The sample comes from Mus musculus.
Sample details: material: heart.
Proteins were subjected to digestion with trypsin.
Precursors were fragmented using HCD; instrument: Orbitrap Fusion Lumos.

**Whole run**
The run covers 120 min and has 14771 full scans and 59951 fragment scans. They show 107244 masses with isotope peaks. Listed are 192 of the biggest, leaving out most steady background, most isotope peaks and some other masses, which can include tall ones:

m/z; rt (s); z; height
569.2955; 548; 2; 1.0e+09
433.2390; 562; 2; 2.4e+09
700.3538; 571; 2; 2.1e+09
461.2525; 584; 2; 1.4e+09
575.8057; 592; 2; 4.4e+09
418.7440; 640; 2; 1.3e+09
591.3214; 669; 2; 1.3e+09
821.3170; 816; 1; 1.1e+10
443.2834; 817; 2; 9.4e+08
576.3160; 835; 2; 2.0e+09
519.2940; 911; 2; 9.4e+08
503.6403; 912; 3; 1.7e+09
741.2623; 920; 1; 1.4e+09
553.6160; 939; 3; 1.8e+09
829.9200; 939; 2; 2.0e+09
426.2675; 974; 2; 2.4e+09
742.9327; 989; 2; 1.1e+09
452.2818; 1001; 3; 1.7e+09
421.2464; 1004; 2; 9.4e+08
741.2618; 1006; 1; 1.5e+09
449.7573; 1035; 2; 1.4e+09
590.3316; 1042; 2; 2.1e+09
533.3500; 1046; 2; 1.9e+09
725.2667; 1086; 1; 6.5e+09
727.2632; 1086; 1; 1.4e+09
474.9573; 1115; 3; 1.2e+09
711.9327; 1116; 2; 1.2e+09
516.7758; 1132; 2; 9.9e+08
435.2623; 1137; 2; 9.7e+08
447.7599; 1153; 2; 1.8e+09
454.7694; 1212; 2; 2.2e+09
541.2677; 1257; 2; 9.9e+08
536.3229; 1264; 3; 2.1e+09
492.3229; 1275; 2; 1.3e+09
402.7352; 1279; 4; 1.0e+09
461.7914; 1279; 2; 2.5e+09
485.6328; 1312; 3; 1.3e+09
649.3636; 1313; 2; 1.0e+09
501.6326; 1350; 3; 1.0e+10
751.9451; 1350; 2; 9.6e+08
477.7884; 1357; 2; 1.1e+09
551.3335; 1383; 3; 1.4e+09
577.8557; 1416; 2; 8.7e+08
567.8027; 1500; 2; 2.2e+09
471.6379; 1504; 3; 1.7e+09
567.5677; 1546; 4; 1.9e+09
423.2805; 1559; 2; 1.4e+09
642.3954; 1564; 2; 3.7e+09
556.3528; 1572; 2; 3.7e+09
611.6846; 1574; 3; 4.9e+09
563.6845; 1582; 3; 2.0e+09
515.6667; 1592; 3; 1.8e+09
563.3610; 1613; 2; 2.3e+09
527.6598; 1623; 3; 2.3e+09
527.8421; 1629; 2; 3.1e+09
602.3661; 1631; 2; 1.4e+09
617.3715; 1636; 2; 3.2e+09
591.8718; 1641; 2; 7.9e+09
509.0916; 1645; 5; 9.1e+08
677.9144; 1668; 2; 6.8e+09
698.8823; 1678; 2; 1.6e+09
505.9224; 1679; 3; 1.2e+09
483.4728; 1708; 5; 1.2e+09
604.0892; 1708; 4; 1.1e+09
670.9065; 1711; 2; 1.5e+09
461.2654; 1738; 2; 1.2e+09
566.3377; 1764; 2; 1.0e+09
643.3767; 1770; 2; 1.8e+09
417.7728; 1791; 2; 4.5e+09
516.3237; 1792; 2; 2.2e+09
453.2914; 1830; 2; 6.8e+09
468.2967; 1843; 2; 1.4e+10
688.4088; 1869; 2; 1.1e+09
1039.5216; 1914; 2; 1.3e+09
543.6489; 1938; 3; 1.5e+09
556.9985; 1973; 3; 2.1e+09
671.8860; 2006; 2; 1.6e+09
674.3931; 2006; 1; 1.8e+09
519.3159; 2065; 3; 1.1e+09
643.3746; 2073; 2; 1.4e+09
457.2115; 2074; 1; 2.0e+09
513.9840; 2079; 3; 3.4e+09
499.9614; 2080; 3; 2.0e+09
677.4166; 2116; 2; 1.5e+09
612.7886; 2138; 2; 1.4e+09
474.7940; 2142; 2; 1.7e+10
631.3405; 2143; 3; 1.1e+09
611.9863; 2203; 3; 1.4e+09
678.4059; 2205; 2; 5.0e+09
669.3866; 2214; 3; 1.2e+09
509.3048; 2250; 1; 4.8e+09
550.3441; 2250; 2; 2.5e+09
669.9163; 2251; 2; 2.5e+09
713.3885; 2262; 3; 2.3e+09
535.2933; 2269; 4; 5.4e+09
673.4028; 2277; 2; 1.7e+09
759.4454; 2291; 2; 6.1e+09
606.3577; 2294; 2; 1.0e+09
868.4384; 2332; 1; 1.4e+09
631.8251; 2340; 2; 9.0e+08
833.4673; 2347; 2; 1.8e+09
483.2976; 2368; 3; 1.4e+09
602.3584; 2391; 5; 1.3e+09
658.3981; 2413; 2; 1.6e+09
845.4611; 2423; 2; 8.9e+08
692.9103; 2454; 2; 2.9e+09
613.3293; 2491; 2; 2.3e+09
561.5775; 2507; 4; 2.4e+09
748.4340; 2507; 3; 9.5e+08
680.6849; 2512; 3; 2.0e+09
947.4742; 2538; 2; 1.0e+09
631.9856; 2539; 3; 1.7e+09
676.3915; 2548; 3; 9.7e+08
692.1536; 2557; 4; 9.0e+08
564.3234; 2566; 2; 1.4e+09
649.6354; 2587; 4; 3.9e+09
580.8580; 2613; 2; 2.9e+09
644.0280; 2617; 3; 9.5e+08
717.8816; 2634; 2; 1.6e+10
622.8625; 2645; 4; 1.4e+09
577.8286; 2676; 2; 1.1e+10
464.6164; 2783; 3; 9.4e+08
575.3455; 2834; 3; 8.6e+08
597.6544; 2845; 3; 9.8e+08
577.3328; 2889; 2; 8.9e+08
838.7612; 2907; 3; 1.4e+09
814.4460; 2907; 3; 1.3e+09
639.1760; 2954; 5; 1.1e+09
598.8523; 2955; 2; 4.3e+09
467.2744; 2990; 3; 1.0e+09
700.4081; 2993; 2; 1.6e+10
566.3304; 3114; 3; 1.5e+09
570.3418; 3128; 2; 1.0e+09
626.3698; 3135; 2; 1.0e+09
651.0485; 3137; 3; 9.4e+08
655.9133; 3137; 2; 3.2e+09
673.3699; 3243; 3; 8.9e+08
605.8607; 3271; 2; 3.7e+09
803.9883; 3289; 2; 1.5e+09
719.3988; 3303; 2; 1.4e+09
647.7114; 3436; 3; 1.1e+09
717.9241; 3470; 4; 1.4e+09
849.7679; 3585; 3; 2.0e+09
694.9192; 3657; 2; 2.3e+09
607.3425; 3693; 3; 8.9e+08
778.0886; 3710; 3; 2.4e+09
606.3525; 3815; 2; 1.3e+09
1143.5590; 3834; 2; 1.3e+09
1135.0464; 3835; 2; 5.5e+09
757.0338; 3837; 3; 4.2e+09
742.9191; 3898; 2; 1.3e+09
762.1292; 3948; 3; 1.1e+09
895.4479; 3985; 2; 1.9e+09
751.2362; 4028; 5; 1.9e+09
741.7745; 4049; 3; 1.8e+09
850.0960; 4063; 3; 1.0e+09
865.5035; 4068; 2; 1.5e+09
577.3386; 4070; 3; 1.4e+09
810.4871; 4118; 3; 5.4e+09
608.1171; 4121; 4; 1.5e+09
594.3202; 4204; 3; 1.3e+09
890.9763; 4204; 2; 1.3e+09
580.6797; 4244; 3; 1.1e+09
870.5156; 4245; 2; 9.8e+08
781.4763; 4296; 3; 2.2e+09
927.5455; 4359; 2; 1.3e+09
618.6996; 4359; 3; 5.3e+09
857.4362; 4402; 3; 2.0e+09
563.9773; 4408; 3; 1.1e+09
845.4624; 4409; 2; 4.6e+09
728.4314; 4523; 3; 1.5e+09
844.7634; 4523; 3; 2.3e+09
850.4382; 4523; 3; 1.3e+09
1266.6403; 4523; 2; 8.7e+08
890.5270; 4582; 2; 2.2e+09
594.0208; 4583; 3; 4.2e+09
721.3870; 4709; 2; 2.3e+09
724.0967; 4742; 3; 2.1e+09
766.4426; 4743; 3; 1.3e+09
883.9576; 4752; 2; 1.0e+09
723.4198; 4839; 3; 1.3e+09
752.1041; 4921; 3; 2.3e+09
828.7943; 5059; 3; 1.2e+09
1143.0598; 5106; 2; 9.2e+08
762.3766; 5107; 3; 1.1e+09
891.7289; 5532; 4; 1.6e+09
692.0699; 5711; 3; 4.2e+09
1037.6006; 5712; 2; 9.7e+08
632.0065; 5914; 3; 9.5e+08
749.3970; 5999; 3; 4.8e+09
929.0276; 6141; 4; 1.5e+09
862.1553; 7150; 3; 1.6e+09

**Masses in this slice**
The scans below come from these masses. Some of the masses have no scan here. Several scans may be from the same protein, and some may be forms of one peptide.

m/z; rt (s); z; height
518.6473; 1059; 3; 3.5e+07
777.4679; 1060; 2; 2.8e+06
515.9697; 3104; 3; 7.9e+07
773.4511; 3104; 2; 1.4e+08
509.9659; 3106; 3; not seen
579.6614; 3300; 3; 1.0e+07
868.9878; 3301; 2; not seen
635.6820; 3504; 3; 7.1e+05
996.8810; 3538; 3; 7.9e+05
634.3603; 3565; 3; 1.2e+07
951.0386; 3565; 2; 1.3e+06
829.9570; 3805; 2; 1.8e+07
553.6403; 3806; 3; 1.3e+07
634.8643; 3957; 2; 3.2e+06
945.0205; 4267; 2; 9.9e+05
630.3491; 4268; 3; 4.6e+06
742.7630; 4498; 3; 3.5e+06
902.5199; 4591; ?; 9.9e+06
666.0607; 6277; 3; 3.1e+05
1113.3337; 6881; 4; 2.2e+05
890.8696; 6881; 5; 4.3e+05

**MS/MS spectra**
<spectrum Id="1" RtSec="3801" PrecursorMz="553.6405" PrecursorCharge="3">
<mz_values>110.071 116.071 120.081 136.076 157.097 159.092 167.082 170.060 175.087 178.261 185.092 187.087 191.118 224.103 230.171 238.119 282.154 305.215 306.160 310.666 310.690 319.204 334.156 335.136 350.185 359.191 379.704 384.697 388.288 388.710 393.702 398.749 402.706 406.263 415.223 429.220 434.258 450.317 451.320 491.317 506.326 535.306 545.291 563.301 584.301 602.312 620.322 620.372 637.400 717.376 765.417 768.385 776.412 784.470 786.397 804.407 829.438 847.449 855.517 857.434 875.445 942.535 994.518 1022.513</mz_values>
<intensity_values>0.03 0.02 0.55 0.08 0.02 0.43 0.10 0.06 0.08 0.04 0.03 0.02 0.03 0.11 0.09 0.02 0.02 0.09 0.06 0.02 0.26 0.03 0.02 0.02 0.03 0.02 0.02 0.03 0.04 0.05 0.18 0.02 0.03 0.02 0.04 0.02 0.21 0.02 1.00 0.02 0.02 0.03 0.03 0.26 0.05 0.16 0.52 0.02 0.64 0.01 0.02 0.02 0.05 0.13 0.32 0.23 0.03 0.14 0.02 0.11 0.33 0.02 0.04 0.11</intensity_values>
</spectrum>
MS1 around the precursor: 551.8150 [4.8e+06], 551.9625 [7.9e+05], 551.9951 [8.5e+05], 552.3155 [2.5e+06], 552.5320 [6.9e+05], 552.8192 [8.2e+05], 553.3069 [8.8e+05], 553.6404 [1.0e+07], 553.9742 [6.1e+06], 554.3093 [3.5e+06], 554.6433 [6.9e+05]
Call: (+304.21)-EEGPSAFWK(+304.21)
Assignment confidence: 99%
Assignments: {"F immonium": 120.081, "int(PS-CO)": 157.097, "W immonium": 159.092, "int(PS-H2O)": 167.082, "int(PS)": 185.092, "intact tag": 305.215, "int(FW-CO)": 306.160, "y2-NH3(2+)": 310.690, "y2(2+)": 319.204, "int(FW)": 334.156, "a1": 406.263, "b1": 434.258, "y1": 451.320, "a2": 535.306, "b2-H2O": 545.291, "b2": 563.301, "b3-H2O": 602.312, "b3": 620.322, "y2-NH3": 620.372, "y2": 637.400, "b4": 717.376, "a5": 776.412, "y3": 784.470, "b5-H2O": 786.397, "b5": 804.407, "a6": 847.449, "b6-H2O": 857.434, "b6": 875.445, "y5": 942.535, "a7": 994.518, "b7": 1022.513}

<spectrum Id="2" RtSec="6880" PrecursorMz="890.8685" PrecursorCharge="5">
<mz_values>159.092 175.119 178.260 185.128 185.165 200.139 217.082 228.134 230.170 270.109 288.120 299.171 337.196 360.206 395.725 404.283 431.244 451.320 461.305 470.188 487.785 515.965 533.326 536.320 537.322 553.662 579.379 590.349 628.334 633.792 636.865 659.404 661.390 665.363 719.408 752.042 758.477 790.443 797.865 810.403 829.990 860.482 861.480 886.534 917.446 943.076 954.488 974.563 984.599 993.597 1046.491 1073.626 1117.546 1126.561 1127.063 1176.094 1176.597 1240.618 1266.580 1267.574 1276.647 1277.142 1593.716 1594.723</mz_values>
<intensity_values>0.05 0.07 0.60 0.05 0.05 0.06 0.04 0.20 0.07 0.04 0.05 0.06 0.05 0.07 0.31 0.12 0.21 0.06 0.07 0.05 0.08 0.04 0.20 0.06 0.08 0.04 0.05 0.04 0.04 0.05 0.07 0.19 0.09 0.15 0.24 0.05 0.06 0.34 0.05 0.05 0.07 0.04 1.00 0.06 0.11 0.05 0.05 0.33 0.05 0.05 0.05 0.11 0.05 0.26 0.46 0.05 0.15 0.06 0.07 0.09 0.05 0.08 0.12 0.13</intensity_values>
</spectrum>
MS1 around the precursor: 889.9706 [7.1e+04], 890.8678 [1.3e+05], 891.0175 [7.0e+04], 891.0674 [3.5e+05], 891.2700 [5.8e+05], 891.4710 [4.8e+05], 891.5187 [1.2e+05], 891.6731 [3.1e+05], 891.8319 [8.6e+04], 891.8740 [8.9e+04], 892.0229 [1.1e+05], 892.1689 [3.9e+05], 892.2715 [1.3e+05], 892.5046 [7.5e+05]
Call: (+304.21)-VEWAALVQAADTLNLAEVPK(+304.21)EPTEGYEHDETFLR
Assignment confidence: 99%
Assignments: {"W immonium": 159.092, "y1": 175.119, "int(AL)": 185.128, "int(VQ-CO)": 200.139, "int(DT)": 217.082, "int(VQ)": 228.134, "int(ADT-H2O)": 270.109, "int(ADT)": 288.120, "int(VQA)": 299.171, "b1": 404.283, "b2": 533.326, "y4": 536.320, "y10(2+)": 633.792, "int(PK(+304.21)E)": 659.404, "y5": 665.363, "b3": 719.408, "int(EVPK(+304.21))": 758.477, "b4": 790.443, "b5": 861.480, "y7": 917.446, "b6": 974.563, "y8": 1046.491, "b7": 1073.626, "y16(2+)": 1126.561, "y16(2+) iso1": 1127.063, "y17(2+)": 1176.094, "y18(2+)": 1240.618, "y10": 1266.580, "y10 iso1": 1267.574, "y13": 1593.716, "y13 iso1": 1594.723}

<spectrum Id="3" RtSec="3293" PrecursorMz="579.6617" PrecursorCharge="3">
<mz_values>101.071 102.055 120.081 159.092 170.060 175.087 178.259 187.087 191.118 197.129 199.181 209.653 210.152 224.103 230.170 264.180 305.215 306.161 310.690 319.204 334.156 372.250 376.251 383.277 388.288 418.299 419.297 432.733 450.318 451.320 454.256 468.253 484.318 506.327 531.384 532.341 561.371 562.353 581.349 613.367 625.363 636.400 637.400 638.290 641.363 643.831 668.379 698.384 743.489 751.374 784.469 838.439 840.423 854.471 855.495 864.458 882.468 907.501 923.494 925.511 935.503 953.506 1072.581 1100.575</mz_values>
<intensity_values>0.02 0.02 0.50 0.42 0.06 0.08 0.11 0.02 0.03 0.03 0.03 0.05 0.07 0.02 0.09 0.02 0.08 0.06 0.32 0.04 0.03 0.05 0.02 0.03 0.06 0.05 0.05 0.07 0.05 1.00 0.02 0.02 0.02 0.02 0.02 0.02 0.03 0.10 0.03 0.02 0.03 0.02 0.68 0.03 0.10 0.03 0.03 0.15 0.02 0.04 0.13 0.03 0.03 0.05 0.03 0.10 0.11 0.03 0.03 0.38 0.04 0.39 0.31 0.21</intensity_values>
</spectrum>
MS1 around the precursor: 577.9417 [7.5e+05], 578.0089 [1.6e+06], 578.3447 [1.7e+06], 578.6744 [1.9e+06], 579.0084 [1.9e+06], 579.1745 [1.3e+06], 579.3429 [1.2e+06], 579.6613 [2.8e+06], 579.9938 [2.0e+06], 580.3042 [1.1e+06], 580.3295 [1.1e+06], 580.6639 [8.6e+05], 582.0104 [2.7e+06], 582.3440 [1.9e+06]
Compared with scan 1, the neutral mass is about 78.06 Da heavier. Shared peaks include scan 1's y1, y2, y2(2+) and y3. Shifted by that mass: scan 1's b2 to 641.363 (b5 here), b3 to 698.384 (b6 here), b5 to 882.468 (b8 here), b6 to 953.506 (b9 here), b7 to 1100.575 (b10 here).
Call: ILREEGPSAFWK(+304.21)
Assignment confidence: 99%
Assignments: {"E immonium": 102.055, "F immonium": 120.081, "W immonium": 159.092, "a2": 199.181, "intact tag": 305.215, "int(FW-CO)": 306.161, "y2-NH3(2+)": 310.690, "y2(2+)": 319.204, "int(FW)": 334.156, "b3": 383.277, "b8-H2O(2+)": 432.733, "y1": 451.320, "b9-H2O(2+)": 468.253, "a5": 613.367, "y2": 637.400, "b5": 641.363, "b11(2+)": 643.831, "b6": 698.384, "y3": 784.469, "a8": 854.471, "b8-H2O": 864.458, "b8": 882.468, "y5-NH3": 925.511, "b9-H2O": 935.503, "b9": 953.506, "a10": 1072.581, "b10": 1100.575}

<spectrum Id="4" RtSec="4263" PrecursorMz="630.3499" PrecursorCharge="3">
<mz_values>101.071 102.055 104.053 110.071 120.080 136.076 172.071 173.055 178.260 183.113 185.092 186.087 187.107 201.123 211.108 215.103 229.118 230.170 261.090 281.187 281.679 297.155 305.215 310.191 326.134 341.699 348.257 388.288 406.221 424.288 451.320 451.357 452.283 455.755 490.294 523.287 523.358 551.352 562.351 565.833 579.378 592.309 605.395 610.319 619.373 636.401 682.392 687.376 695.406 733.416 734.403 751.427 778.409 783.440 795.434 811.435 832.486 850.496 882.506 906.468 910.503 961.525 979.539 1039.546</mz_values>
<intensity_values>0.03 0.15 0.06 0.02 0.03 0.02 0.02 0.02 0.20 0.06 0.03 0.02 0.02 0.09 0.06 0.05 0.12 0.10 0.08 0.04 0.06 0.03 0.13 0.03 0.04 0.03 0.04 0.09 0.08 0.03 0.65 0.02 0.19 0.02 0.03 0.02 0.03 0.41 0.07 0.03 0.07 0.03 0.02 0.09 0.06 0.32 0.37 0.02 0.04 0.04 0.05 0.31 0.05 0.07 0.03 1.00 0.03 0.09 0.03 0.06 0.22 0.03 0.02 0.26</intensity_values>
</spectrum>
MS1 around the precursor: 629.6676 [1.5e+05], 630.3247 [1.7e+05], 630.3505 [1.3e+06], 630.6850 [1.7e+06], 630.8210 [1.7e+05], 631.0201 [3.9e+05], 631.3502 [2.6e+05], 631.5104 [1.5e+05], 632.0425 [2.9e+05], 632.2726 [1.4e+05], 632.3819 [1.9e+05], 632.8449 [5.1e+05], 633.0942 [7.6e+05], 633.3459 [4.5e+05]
Call: (+304.21)-FVMEVEVDGQK(+304.21)
Assignment confidence: 99%
Assignments: {"Q immonium": 101.071, "E immonium": 102.055, "M immonium": 104.053, "F immonium": 120.080, "int(DG)": 173.055, "int(GQ)": 186.087, "int(VD-CO)": 187.107, "int(EV-CO)": 201.123, "int(EV-H2O)": 211.108, "int(VD)": 215.103, "int(EV)": 229.118, "int(ME)": 261.090, "y2-NH3(2+)": 281.679, "intact tag": 305.215, "y3-NH3(2+)": 310.191, "a1": 424.288, "y1": 451.320, "b1": 452.283, "a2": 523.358, "b2": 551.352, "y2-NH3": 562.351, "y2": 579.378, "y3-NH3": 619.373, "y3": 636.401, "b3": 682.392, "y4-H2O": 733.416, "y4-NH3": 734.403, "y4": 751.427, "a4": 783.440, "b4": 811.435, "y5-H2O": 832.486, "y5": 850.496, "a5": 882.506, "b5": 910.503, "y6-H2O": 961.525, "y6": 979.539, "b6": 1039.546}

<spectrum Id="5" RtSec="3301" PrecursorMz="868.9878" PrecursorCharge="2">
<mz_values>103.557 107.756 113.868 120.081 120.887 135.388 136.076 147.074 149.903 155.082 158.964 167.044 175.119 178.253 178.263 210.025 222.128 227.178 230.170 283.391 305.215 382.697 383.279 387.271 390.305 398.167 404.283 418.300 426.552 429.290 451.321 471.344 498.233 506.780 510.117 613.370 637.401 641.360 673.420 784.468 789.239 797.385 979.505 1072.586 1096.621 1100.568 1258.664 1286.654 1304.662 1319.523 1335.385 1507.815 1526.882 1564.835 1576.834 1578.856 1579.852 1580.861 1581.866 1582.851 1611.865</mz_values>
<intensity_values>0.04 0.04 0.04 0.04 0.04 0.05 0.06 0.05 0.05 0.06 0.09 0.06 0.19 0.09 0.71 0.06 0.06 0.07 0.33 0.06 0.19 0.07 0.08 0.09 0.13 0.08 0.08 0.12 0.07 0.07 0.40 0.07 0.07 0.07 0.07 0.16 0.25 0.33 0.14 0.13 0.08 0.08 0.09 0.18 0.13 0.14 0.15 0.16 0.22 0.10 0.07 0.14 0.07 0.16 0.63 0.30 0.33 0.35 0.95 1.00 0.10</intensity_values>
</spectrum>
The same neutral mass as scan 3, in a different charge state and at about the same time. Recurring here: that scan's b3, b5, b10, y1, y2 and y3.
Call: ILREEGPSAFWK(+304.21)
Assignment confidence: 99%
Assignments: {"F immonium": 120.081, "b2": 227.178, "intact tag": 305.215, "b3": 383.279, "y1": 451.321, "a5": 613.370, "y2": 637.401, "b5": 641.360, "y3": 784.468, "a10": 1072.586, "y7": 1096.621, "b10": 1100.568, "a11": 1258.664, "b11": 1286.654}

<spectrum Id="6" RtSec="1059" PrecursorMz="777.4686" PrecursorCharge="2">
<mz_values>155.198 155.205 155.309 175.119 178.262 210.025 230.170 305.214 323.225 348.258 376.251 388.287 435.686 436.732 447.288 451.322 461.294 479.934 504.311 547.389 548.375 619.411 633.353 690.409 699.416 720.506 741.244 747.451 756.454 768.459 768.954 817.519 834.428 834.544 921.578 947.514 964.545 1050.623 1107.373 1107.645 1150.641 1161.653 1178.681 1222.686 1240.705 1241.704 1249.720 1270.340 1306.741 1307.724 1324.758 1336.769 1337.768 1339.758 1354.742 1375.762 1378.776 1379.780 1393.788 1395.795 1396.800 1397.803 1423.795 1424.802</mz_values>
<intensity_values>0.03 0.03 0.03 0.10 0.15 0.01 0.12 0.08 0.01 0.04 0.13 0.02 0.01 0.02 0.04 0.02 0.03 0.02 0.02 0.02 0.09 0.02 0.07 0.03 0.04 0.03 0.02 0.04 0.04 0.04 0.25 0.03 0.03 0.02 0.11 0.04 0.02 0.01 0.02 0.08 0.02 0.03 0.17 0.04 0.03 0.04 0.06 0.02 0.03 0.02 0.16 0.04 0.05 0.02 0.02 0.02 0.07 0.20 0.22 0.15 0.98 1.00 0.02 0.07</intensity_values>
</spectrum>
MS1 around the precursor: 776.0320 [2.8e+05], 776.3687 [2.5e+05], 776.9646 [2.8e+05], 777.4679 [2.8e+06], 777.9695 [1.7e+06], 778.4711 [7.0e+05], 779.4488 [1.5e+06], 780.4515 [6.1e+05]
Call: (+304.21)-AAGESNLK(+304.21)R
Assignment confidence: 99%
Assignments: {"y1": 175.119, "intact tag": 305.214, "a1": 348.258, "b1": 376.251, "b2": 447.288, "y5(2+)": 461.294, "b3": 504.311, "b4": 633.353, "b8(2+)": 690.409, "y3": 720.506, "prec-H2O(2+)": 768.459, "prec-NH3(2+)": 768.954, "y4-NH3": 817.519, "b6": 834.428, "y4": 834.544, "y5": 921.578, "b7": 947.514, "y6": 1050.623, "y7": 1107.645, "y8-NH3": 1161.653, "y8": 1178.681}

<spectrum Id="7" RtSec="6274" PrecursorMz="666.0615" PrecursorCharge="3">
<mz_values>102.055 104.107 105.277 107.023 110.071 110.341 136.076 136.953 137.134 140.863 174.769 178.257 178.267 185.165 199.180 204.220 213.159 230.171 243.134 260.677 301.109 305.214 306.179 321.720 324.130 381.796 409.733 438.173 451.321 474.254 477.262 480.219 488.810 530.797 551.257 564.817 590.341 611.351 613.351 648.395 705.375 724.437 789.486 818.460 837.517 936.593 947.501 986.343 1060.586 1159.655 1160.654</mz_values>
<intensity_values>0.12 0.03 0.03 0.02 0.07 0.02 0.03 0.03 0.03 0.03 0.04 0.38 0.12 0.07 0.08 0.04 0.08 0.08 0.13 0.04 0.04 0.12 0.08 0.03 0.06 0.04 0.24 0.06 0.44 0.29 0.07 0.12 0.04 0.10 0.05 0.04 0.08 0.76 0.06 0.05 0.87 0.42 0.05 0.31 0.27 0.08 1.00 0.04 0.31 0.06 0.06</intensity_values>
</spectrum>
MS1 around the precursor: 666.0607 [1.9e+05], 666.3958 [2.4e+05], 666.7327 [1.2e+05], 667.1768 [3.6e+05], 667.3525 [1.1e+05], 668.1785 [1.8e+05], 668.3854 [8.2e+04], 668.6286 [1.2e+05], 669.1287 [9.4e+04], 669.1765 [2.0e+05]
Call: (+304.21)-GDLDLELVLLC(+57.02)K(+304.21)
Assignment confidence: 99%
Assignments: {"E immonium": 102.055, "int(LV-CO)": 185.165, "int(LV)": 213.159, "int(LE)": 243.134, "intact tag": 305.214, "y2(2+)": 306.179, "y1": 451.321, "b2": 477.262, "y2": 611.351, "b4": 705.375, "y3": 724.437, "b5": 818.460, "y4": 837.517, "y5": 936.593, "b6": 947.501, "b7": 1060.586, "b8": 1159.655, "b8 iso1": 1160.654}

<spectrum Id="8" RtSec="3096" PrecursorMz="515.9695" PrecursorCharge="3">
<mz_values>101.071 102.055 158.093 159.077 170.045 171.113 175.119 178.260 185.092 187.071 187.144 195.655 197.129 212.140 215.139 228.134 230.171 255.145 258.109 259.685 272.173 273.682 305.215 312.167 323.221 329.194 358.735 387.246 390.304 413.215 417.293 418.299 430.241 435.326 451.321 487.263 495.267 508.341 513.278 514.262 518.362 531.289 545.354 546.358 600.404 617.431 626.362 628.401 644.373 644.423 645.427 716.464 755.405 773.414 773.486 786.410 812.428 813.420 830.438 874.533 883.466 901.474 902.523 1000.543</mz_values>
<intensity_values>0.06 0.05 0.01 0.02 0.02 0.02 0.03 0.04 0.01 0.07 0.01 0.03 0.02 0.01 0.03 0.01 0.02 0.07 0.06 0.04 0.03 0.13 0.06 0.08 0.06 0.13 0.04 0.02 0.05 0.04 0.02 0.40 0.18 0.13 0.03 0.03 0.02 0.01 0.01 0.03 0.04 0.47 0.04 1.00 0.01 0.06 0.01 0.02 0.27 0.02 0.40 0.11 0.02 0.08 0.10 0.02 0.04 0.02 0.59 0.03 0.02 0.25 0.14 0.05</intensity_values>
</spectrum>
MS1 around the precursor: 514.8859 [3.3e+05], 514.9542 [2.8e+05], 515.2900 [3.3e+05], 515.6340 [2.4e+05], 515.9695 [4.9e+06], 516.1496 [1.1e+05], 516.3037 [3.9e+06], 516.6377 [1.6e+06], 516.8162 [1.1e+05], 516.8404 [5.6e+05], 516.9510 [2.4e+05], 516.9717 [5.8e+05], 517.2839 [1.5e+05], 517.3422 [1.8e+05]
Call: (+304.21)-LQVAGEITTGPR
Assignment confidence: 99%
Assignments: {"Q immonium": 101.071, "E immonium": 102.055, "y1-NH3": 158.093, "int(TG)": 159.077, "int(VA)": 171.113, "y1": 175.119, "int(GE)": 187.071, "int(IT-CO)": 187.144, "int(IT-H2O)": 197.129, "int(IT)": 215.139, "int(QV)": 228.134, "y2-NH3": 255.145, "int(AGE)": 258.109, "y2": 272.173, "intact tag": 305.215, "y3-NH3": 312.167, "y3": 329.194, "a1": 390.304, "y4-NH3": 413.215, "b1": 418.299, "y4": 430.241, "y5-H2O": 513.278, "y5-NH3": 514.262, "a2": 518.362, "y5": 531.289, "b2": 546.358, "a3": 617.431, "y6-H2O": 626.362, "b3-NH3": 628.401, "y6": 644.373, "b3": 645.427, "b4": 716.464, "y7-H2O": 755.405, "y7": 773.414, "b5": 773.486, "y8-H2O": 812.428, "y8": 830.438, "a6": 874.533, "y9-H2O": 883.466, "y9": 901.474, "b6": 902.523, "y10": 1000.543}

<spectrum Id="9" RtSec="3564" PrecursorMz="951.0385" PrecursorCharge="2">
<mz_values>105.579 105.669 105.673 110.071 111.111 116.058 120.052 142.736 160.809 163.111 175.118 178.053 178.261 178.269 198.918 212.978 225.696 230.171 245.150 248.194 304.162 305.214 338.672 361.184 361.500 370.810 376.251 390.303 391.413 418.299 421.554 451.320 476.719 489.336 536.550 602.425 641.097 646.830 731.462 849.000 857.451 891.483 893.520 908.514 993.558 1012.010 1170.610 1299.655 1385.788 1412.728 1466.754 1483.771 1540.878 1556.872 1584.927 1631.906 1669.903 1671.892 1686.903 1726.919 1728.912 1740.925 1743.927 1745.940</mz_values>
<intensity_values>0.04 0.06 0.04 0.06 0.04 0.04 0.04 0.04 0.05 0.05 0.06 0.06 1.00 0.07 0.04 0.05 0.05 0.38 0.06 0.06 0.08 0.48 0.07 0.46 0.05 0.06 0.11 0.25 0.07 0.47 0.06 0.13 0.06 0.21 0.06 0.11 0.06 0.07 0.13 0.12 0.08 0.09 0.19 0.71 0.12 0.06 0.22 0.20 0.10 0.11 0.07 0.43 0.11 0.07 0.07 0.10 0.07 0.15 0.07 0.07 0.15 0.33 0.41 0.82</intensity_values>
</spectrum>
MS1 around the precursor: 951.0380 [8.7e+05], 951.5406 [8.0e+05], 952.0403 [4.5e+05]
Call: (+304.21)-IALEFDK(+304.21)DRAD
Assignment confidence: 99%
Assignments: {"intact tag": 305.214, "y3": 361.184, "a1": 390.303, "b1": 418.299, "b2": 489.336, "b3": 602.425, "b4": 731.462, "b9(2+)": 849.000, "y5-NH3": 891.483, "y5": 908.514, "b6": 993.558, "y7": 1170.610, "y8": 1299.655, "y9": 1412.728, "y10-NH3": 1466.754, "y10": 1483.771, "b8": 1540.878}

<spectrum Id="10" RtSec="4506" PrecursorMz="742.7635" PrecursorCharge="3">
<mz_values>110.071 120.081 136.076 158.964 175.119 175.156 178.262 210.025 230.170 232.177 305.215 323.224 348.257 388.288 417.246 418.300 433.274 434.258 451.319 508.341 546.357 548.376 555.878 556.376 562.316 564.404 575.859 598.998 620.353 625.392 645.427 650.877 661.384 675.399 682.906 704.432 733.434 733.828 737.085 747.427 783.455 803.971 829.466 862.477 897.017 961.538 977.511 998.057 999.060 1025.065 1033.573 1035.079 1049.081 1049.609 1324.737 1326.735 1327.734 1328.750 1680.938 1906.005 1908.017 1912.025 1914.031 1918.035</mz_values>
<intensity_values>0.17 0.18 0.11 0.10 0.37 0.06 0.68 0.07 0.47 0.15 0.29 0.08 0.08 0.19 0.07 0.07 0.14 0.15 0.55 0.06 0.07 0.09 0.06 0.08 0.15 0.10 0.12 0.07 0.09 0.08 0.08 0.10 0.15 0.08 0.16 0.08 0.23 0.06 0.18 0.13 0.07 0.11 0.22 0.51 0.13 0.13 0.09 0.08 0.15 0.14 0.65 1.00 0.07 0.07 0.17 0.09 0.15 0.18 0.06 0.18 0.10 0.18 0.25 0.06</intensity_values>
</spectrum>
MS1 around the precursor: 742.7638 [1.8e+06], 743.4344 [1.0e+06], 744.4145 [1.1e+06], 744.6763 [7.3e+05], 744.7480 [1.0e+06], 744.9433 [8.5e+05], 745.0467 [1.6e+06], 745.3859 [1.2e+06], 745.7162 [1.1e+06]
Call: (+304.21)-EQVGK(+304.21)VDEIFGQLR
Assignment confidence: 99%
Assignments: {"F immonium": 120.081, "y1": 175.119, "intact tag": 305.215, "b1": 434.258, "b2": 562.316, "b5(2+)": 575.859, "y5": 620.353, "b6(2+)": 625.392, "b3": 661.384, "b7(2+)": 682.906, "int(GK(+304.21)VD)": 704.432, "y6": 733.434, "prec-NH3(3+)": 737.085, "b8(2+)": 747.427, "y11(2+)": 783.455, "b9(2+)": 803.971, "y7": 862.477, "y13(2+)": 897.017, "b12-NH3(2+)": 961.538, "y8": 977.511}

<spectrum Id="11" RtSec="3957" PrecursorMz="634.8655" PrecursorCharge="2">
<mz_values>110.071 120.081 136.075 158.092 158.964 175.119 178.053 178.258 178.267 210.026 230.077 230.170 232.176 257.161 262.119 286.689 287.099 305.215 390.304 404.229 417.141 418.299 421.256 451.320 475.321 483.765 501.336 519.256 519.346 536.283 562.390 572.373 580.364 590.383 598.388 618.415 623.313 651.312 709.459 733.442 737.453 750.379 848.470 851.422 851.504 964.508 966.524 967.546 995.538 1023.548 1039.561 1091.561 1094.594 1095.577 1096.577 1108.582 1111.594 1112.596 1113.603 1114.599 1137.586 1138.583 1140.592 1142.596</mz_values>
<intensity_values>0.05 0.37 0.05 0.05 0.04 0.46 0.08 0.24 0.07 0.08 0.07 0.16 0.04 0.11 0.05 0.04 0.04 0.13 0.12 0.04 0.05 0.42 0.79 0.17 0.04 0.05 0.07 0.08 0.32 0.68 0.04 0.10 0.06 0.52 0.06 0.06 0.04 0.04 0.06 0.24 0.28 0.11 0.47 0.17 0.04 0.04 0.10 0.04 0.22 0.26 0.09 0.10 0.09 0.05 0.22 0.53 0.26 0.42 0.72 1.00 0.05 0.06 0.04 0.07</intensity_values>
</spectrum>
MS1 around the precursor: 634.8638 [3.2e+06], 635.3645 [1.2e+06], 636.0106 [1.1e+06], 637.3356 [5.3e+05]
Call: (+304.21)-LTVN(+0.98)DFVR
Assignment confidence: 99%
Assignments: {"F immonium": 120.081, "y1-NH3": 158.092, "y1": 175.119, "y2-NH3": 257.161, "intact tag": 305.215, "a1": 390.304, "y3-NH3": 404.229, "b1": 418.299, "y3": 421.256, "b2-H2O": 501.336, "y4-NH3": 519.256, "b2": 519.346, "y4": 536.283, "b3": 618.415, "y5": 651.312, "b4": 733.442, "y6": 750.379, "b5": 848.470, "y7": 851.422, "a6": 967.546, "b6": 995.538}

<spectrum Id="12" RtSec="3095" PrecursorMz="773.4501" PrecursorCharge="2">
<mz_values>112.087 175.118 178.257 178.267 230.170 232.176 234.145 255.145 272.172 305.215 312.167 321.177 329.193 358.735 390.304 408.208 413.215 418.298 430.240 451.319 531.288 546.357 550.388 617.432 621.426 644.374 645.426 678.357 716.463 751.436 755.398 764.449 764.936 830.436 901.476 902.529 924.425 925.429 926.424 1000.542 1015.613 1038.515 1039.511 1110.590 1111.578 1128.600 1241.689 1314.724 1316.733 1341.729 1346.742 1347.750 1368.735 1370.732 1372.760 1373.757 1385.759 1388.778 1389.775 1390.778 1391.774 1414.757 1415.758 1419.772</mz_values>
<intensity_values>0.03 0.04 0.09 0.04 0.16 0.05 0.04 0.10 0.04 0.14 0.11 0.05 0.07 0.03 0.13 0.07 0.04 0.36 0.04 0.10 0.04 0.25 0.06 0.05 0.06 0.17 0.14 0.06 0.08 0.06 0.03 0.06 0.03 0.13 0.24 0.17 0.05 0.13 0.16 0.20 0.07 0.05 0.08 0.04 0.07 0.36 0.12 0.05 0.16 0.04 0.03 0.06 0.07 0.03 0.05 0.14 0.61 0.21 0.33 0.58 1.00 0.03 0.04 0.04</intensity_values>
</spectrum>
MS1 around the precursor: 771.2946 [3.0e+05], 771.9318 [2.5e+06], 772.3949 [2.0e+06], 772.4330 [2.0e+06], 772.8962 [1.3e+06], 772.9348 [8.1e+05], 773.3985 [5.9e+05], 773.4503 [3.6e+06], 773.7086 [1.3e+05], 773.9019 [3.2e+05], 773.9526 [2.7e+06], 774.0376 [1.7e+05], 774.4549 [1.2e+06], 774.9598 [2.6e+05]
Same neutral mass as scan 8, at another charge and at about the same time. The peaks in common include scan 8's y2, y3, y4, y5, y6, y8, y9 and y10.
Call: (+304.21)-LQVAGEITTGPR
Assignment confidence: 99%
Assignments: {"R-NH3 immonium": 112.087, "y1": 175.118, "y2-NH3": 255.145, "y2": 272.172, "intact tag": 305.215, "y3-NH3": 312.167, "y3": 329.193, "a1": 390.304, "y4-NH3": 413.215, "b1": 418.298, "y4": 430.240, "y5": 531.288, "b2": 546.357, "a3": 617.432, "y6": 644.374, "b3": 645.426, "b4": 716.463, "y7-H2O": 755.398, "prec-H2O(2+)": 764.449, "prec-NH3(2+)": 764.936, "y8": 830.436, "y9": 901.476, "b6": 902.529, "y10": 1000.542, "b7": 1015.613, "y11-H2O": 1110.590, "y11-NH3": 1111.578, "y11": 1128.600}

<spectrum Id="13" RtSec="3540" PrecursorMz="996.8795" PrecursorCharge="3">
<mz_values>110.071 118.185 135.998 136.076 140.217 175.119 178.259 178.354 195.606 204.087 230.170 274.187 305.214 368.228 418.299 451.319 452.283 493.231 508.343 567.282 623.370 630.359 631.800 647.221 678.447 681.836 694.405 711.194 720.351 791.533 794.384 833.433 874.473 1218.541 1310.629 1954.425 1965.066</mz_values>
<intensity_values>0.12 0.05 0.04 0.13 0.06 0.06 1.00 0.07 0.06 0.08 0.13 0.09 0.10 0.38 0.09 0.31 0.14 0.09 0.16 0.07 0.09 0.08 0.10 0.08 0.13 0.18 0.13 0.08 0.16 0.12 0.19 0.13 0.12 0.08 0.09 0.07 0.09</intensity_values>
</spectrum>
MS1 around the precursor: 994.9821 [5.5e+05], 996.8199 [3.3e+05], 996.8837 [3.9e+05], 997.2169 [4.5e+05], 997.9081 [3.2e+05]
Call: none found

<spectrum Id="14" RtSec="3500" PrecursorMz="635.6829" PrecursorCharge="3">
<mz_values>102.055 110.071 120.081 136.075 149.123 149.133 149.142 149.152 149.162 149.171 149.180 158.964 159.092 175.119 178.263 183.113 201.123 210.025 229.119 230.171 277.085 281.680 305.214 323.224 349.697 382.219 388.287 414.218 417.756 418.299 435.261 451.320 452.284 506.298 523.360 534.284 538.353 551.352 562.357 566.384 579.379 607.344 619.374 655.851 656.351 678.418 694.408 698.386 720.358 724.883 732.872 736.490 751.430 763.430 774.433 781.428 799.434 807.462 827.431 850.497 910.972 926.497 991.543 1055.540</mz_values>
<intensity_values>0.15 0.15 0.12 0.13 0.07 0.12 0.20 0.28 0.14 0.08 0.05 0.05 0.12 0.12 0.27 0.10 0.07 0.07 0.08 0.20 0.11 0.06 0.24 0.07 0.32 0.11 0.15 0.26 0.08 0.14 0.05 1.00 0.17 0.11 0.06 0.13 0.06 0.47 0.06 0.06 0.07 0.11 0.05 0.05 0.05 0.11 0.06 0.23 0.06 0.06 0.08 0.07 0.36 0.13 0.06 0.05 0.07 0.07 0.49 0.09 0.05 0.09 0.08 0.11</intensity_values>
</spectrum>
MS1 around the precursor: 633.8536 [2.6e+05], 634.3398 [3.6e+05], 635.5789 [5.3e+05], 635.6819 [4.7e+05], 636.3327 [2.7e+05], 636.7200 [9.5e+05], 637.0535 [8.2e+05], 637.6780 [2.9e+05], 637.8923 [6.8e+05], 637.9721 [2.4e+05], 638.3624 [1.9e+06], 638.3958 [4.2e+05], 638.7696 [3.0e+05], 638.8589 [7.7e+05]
Compared with scan 4, the neutral mass is about 16.00 Da heavier. The peaks in common include scan 4's b1, b2, y1, y2, y4 and y5. Moved by the same mass: that scan's b3 to 698.386, b4 to 827.431, b5 to 926.497, b6 to 1055.540.
Call: (+304.21)-FVM(+15.99)EVEVDGQK(+304.21)
Assignment confidence: 99%
Assignments: {"E immonium": 102.055, "F immonium": 120.081, "y2-NH3(2+)": 281.680, "intact tag": 305.214, "y1": 451.320, "b1": 452.284, "a2": 523.360, "b2": 551.352, "y2-NH3": 562.357, "y2": 579.379, "y3-NH3": 619.374, "b3": 698.386, "y4": 751.430, "b4-CH4SO": 763.430, "a4": 799.434, "b4": 827.431, "y5": 850.497, "b5": 926.497, "b6-CH4SO": 991.543, "b6": 1055.540}

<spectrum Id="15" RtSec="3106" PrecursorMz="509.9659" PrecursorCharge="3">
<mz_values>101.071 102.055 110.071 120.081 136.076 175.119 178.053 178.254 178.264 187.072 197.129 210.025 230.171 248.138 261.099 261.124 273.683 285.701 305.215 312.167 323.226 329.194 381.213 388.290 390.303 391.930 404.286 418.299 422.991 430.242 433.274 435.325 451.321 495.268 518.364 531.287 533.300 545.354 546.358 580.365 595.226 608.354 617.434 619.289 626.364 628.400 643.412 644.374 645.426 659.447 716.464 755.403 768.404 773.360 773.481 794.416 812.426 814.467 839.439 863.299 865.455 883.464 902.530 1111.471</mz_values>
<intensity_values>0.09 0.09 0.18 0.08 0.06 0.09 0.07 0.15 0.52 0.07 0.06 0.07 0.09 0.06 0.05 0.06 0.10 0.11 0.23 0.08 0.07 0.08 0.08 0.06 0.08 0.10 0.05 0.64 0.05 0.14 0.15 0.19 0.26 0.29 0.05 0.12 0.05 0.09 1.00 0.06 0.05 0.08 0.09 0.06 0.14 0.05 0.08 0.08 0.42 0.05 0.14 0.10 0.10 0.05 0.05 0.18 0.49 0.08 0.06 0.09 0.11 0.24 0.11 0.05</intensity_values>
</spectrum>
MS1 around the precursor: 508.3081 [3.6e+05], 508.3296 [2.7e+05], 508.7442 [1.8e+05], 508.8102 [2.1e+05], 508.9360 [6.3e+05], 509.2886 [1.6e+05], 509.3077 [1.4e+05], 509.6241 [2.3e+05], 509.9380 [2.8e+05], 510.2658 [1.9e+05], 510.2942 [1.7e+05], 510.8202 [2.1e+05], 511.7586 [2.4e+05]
Against scan 12, the neutral mass is about 18.01 Da lighter. The peaks in common include that scan's b1, b2, b3, b4, b6, y1, y3 and y4. Moved by the same mass: scan 12's y6 to 626.364, y8 to 812.426, y9 to 883.464.
Call: (+304.21)-LQVAGEIT(-18.01)TGPR
Assignment confidence: 75%
Alternatives: (+304.21)-LQVAGE(-18.01)ITTGPR 5%; something unlisted 20%
Too few site-determining ions to place the modification firmly.
Assignments (top candidate): {"Q immonium": 101.071, "E immonium": 102.055, "y1": 175.119, "int(GE)": 187.072, "int(IT(-18.01))": 197.129, "y5-H2O(2+)": 248.138, "intact tag": 305.215, "y3-NH3": 312.167, "y3": 329.194, "a1": 390.303, "b1": 418.299, "y4": 430.242, "y5-H2O": 495.268, "a2": 518.364, "b2": 546.358, "y6-H2O": 608.354, "a3": 617.434, "y6": 626.364, "b3-NH3": 628.400, "b3": 645.426, "b4": 716.464, "y7": 755.403, "b5": 773.481, "y8-H2O": 794.416, "y8": 812.426, "y9-H2O": 865.455, "y9": 883.464, "b6": 902.530}

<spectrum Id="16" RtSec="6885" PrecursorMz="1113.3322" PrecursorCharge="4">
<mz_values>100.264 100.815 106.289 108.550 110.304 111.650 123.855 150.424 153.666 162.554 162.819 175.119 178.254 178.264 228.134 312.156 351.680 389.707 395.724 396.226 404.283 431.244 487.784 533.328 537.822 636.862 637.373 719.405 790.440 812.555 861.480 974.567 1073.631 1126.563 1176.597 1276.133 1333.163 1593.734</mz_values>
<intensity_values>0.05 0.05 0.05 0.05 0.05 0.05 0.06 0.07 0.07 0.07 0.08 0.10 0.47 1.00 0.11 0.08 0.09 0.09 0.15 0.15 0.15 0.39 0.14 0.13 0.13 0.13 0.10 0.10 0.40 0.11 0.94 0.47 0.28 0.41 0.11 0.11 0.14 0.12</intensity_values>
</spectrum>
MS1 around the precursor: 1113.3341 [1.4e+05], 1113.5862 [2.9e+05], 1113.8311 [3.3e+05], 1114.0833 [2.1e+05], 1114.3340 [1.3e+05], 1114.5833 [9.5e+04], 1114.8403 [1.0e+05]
The same neutral mass as scan 2, in a different charge state and at about the same time. The peaks in common include scan 2's b3, b4, b5, b6, b7, y1, y13 and y16(2+).
Call: (+304.21)-VEWAALVQAADTLNLAEVPK(+304.21)EPTEGYEHDETFLR
Assignment confidence: 90%
Assignments: {"y1": 175.119, "int(VQ)": 228.134, "b1": 404.283, "b2": 533.328, "b3": 719.405, "b4": 790.440, "b5": 861.480, "b6": 974.567, "b7": 1073.631, "y16(2+)": 1126.563, "y19(2+)": 1276.133, "y13": 1593.734}

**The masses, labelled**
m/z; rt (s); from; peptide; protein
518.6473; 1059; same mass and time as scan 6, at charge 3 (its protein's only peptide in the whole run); (+304.21)-AAGESNLK(+304.21)R; Aldh1b1 (rests on one peptide)
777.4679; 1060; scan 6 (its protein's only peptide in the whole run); (+304.21)-AAGESNLK(+304.21)R; Aldh1b1 (rests on one peptide)
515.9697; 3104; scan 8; (+304.21)-LQVAGEITTGPR; Slc25a12 (or a close relative)
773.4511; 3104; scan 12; (+304.21)-LQVAGEITTGPR; Slc25a12 (or a close relative)
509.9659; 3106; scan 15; (+304.21)-LQVAGEIT(-18.01)TGPR (uncertain); Slc25a12 (or a close relative), if the peptide is right
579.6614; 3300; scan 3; ILREEGPSAFWK(+304.21); Slc25a12
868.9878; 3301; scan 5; ILREEGPSAFWK(+304.21); Slc25a12
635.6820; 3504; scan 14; (+304.21)-FVM(+15.99)EVEVDGQK(+304.21); Ilf3 (or a close relative)
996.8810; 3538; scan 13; unknown; -
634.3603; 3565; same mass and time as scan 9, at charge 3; (+304.21)-IALEFDK(+304.21)DRAD; Lactb
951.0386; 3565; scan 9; (+304.21)-IALEFDK(+304.21)DRAD; Lactb
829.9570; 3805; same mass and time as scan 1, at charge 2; (+304.21)-EEGPSAFWK(+304.21); Slc25a12
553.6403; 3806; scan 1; (+304.21)-EEGPSAFWK(+304.21); Slc25a12
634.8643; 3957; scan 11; (+304.21)-LTVN(+0.98)DFVR; Slc25a12 (or a close relative)
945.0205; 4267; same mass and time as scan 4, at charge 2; (+304.21)-FVMEVEVDGQK(+304.21); Ilf3 (or a close relative)
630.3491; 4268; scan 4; (+304.21)-FVMEVEVDGQK(+304.21); Ilf3 (or a close relative)
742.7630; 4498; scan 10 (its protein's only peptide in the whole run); (+304.21)-EQVGK(+304.21)VDEIFGQLR; Gar1 (rests on one peptide)
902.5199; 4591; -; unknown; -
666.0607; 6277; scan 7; (+304.21)-GDLDLELVLLC(+57.02)K(+304.21); Ilf3
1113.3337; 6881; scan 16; (+304.21)-VEWAALVQAADTLNLAEVPK(+304.21)EPTEGYEHDETFLR; Trmt112
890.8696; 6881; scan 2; (+304.21)-VEWAALVQAADTLNLAEVPK(+304.21)EPTEGYEHDETFLR; Trmt112

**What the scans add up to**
- Scans 1, 3, 5, 8, 11 and 12: 4 peptides of Electrogenic aspartate/glutamate antiporter SLC25A12, mitochondrial (Slc25a12, Q8BH59). These scans cover residues 407-414, 454-465 and 567-578 of its 677 residues. 2 of the peptides could also come from a close relative. Scan 15 may belong here too.
- Scans 4, 7 and 14: 2 peptides of Interleukin enhancer-binding factor 3 (Ilf3, Q9Z1X4). These scans cover residues 106-117 and 555-565 of its 898 residues. 1 of the peptides could also come from a close relative.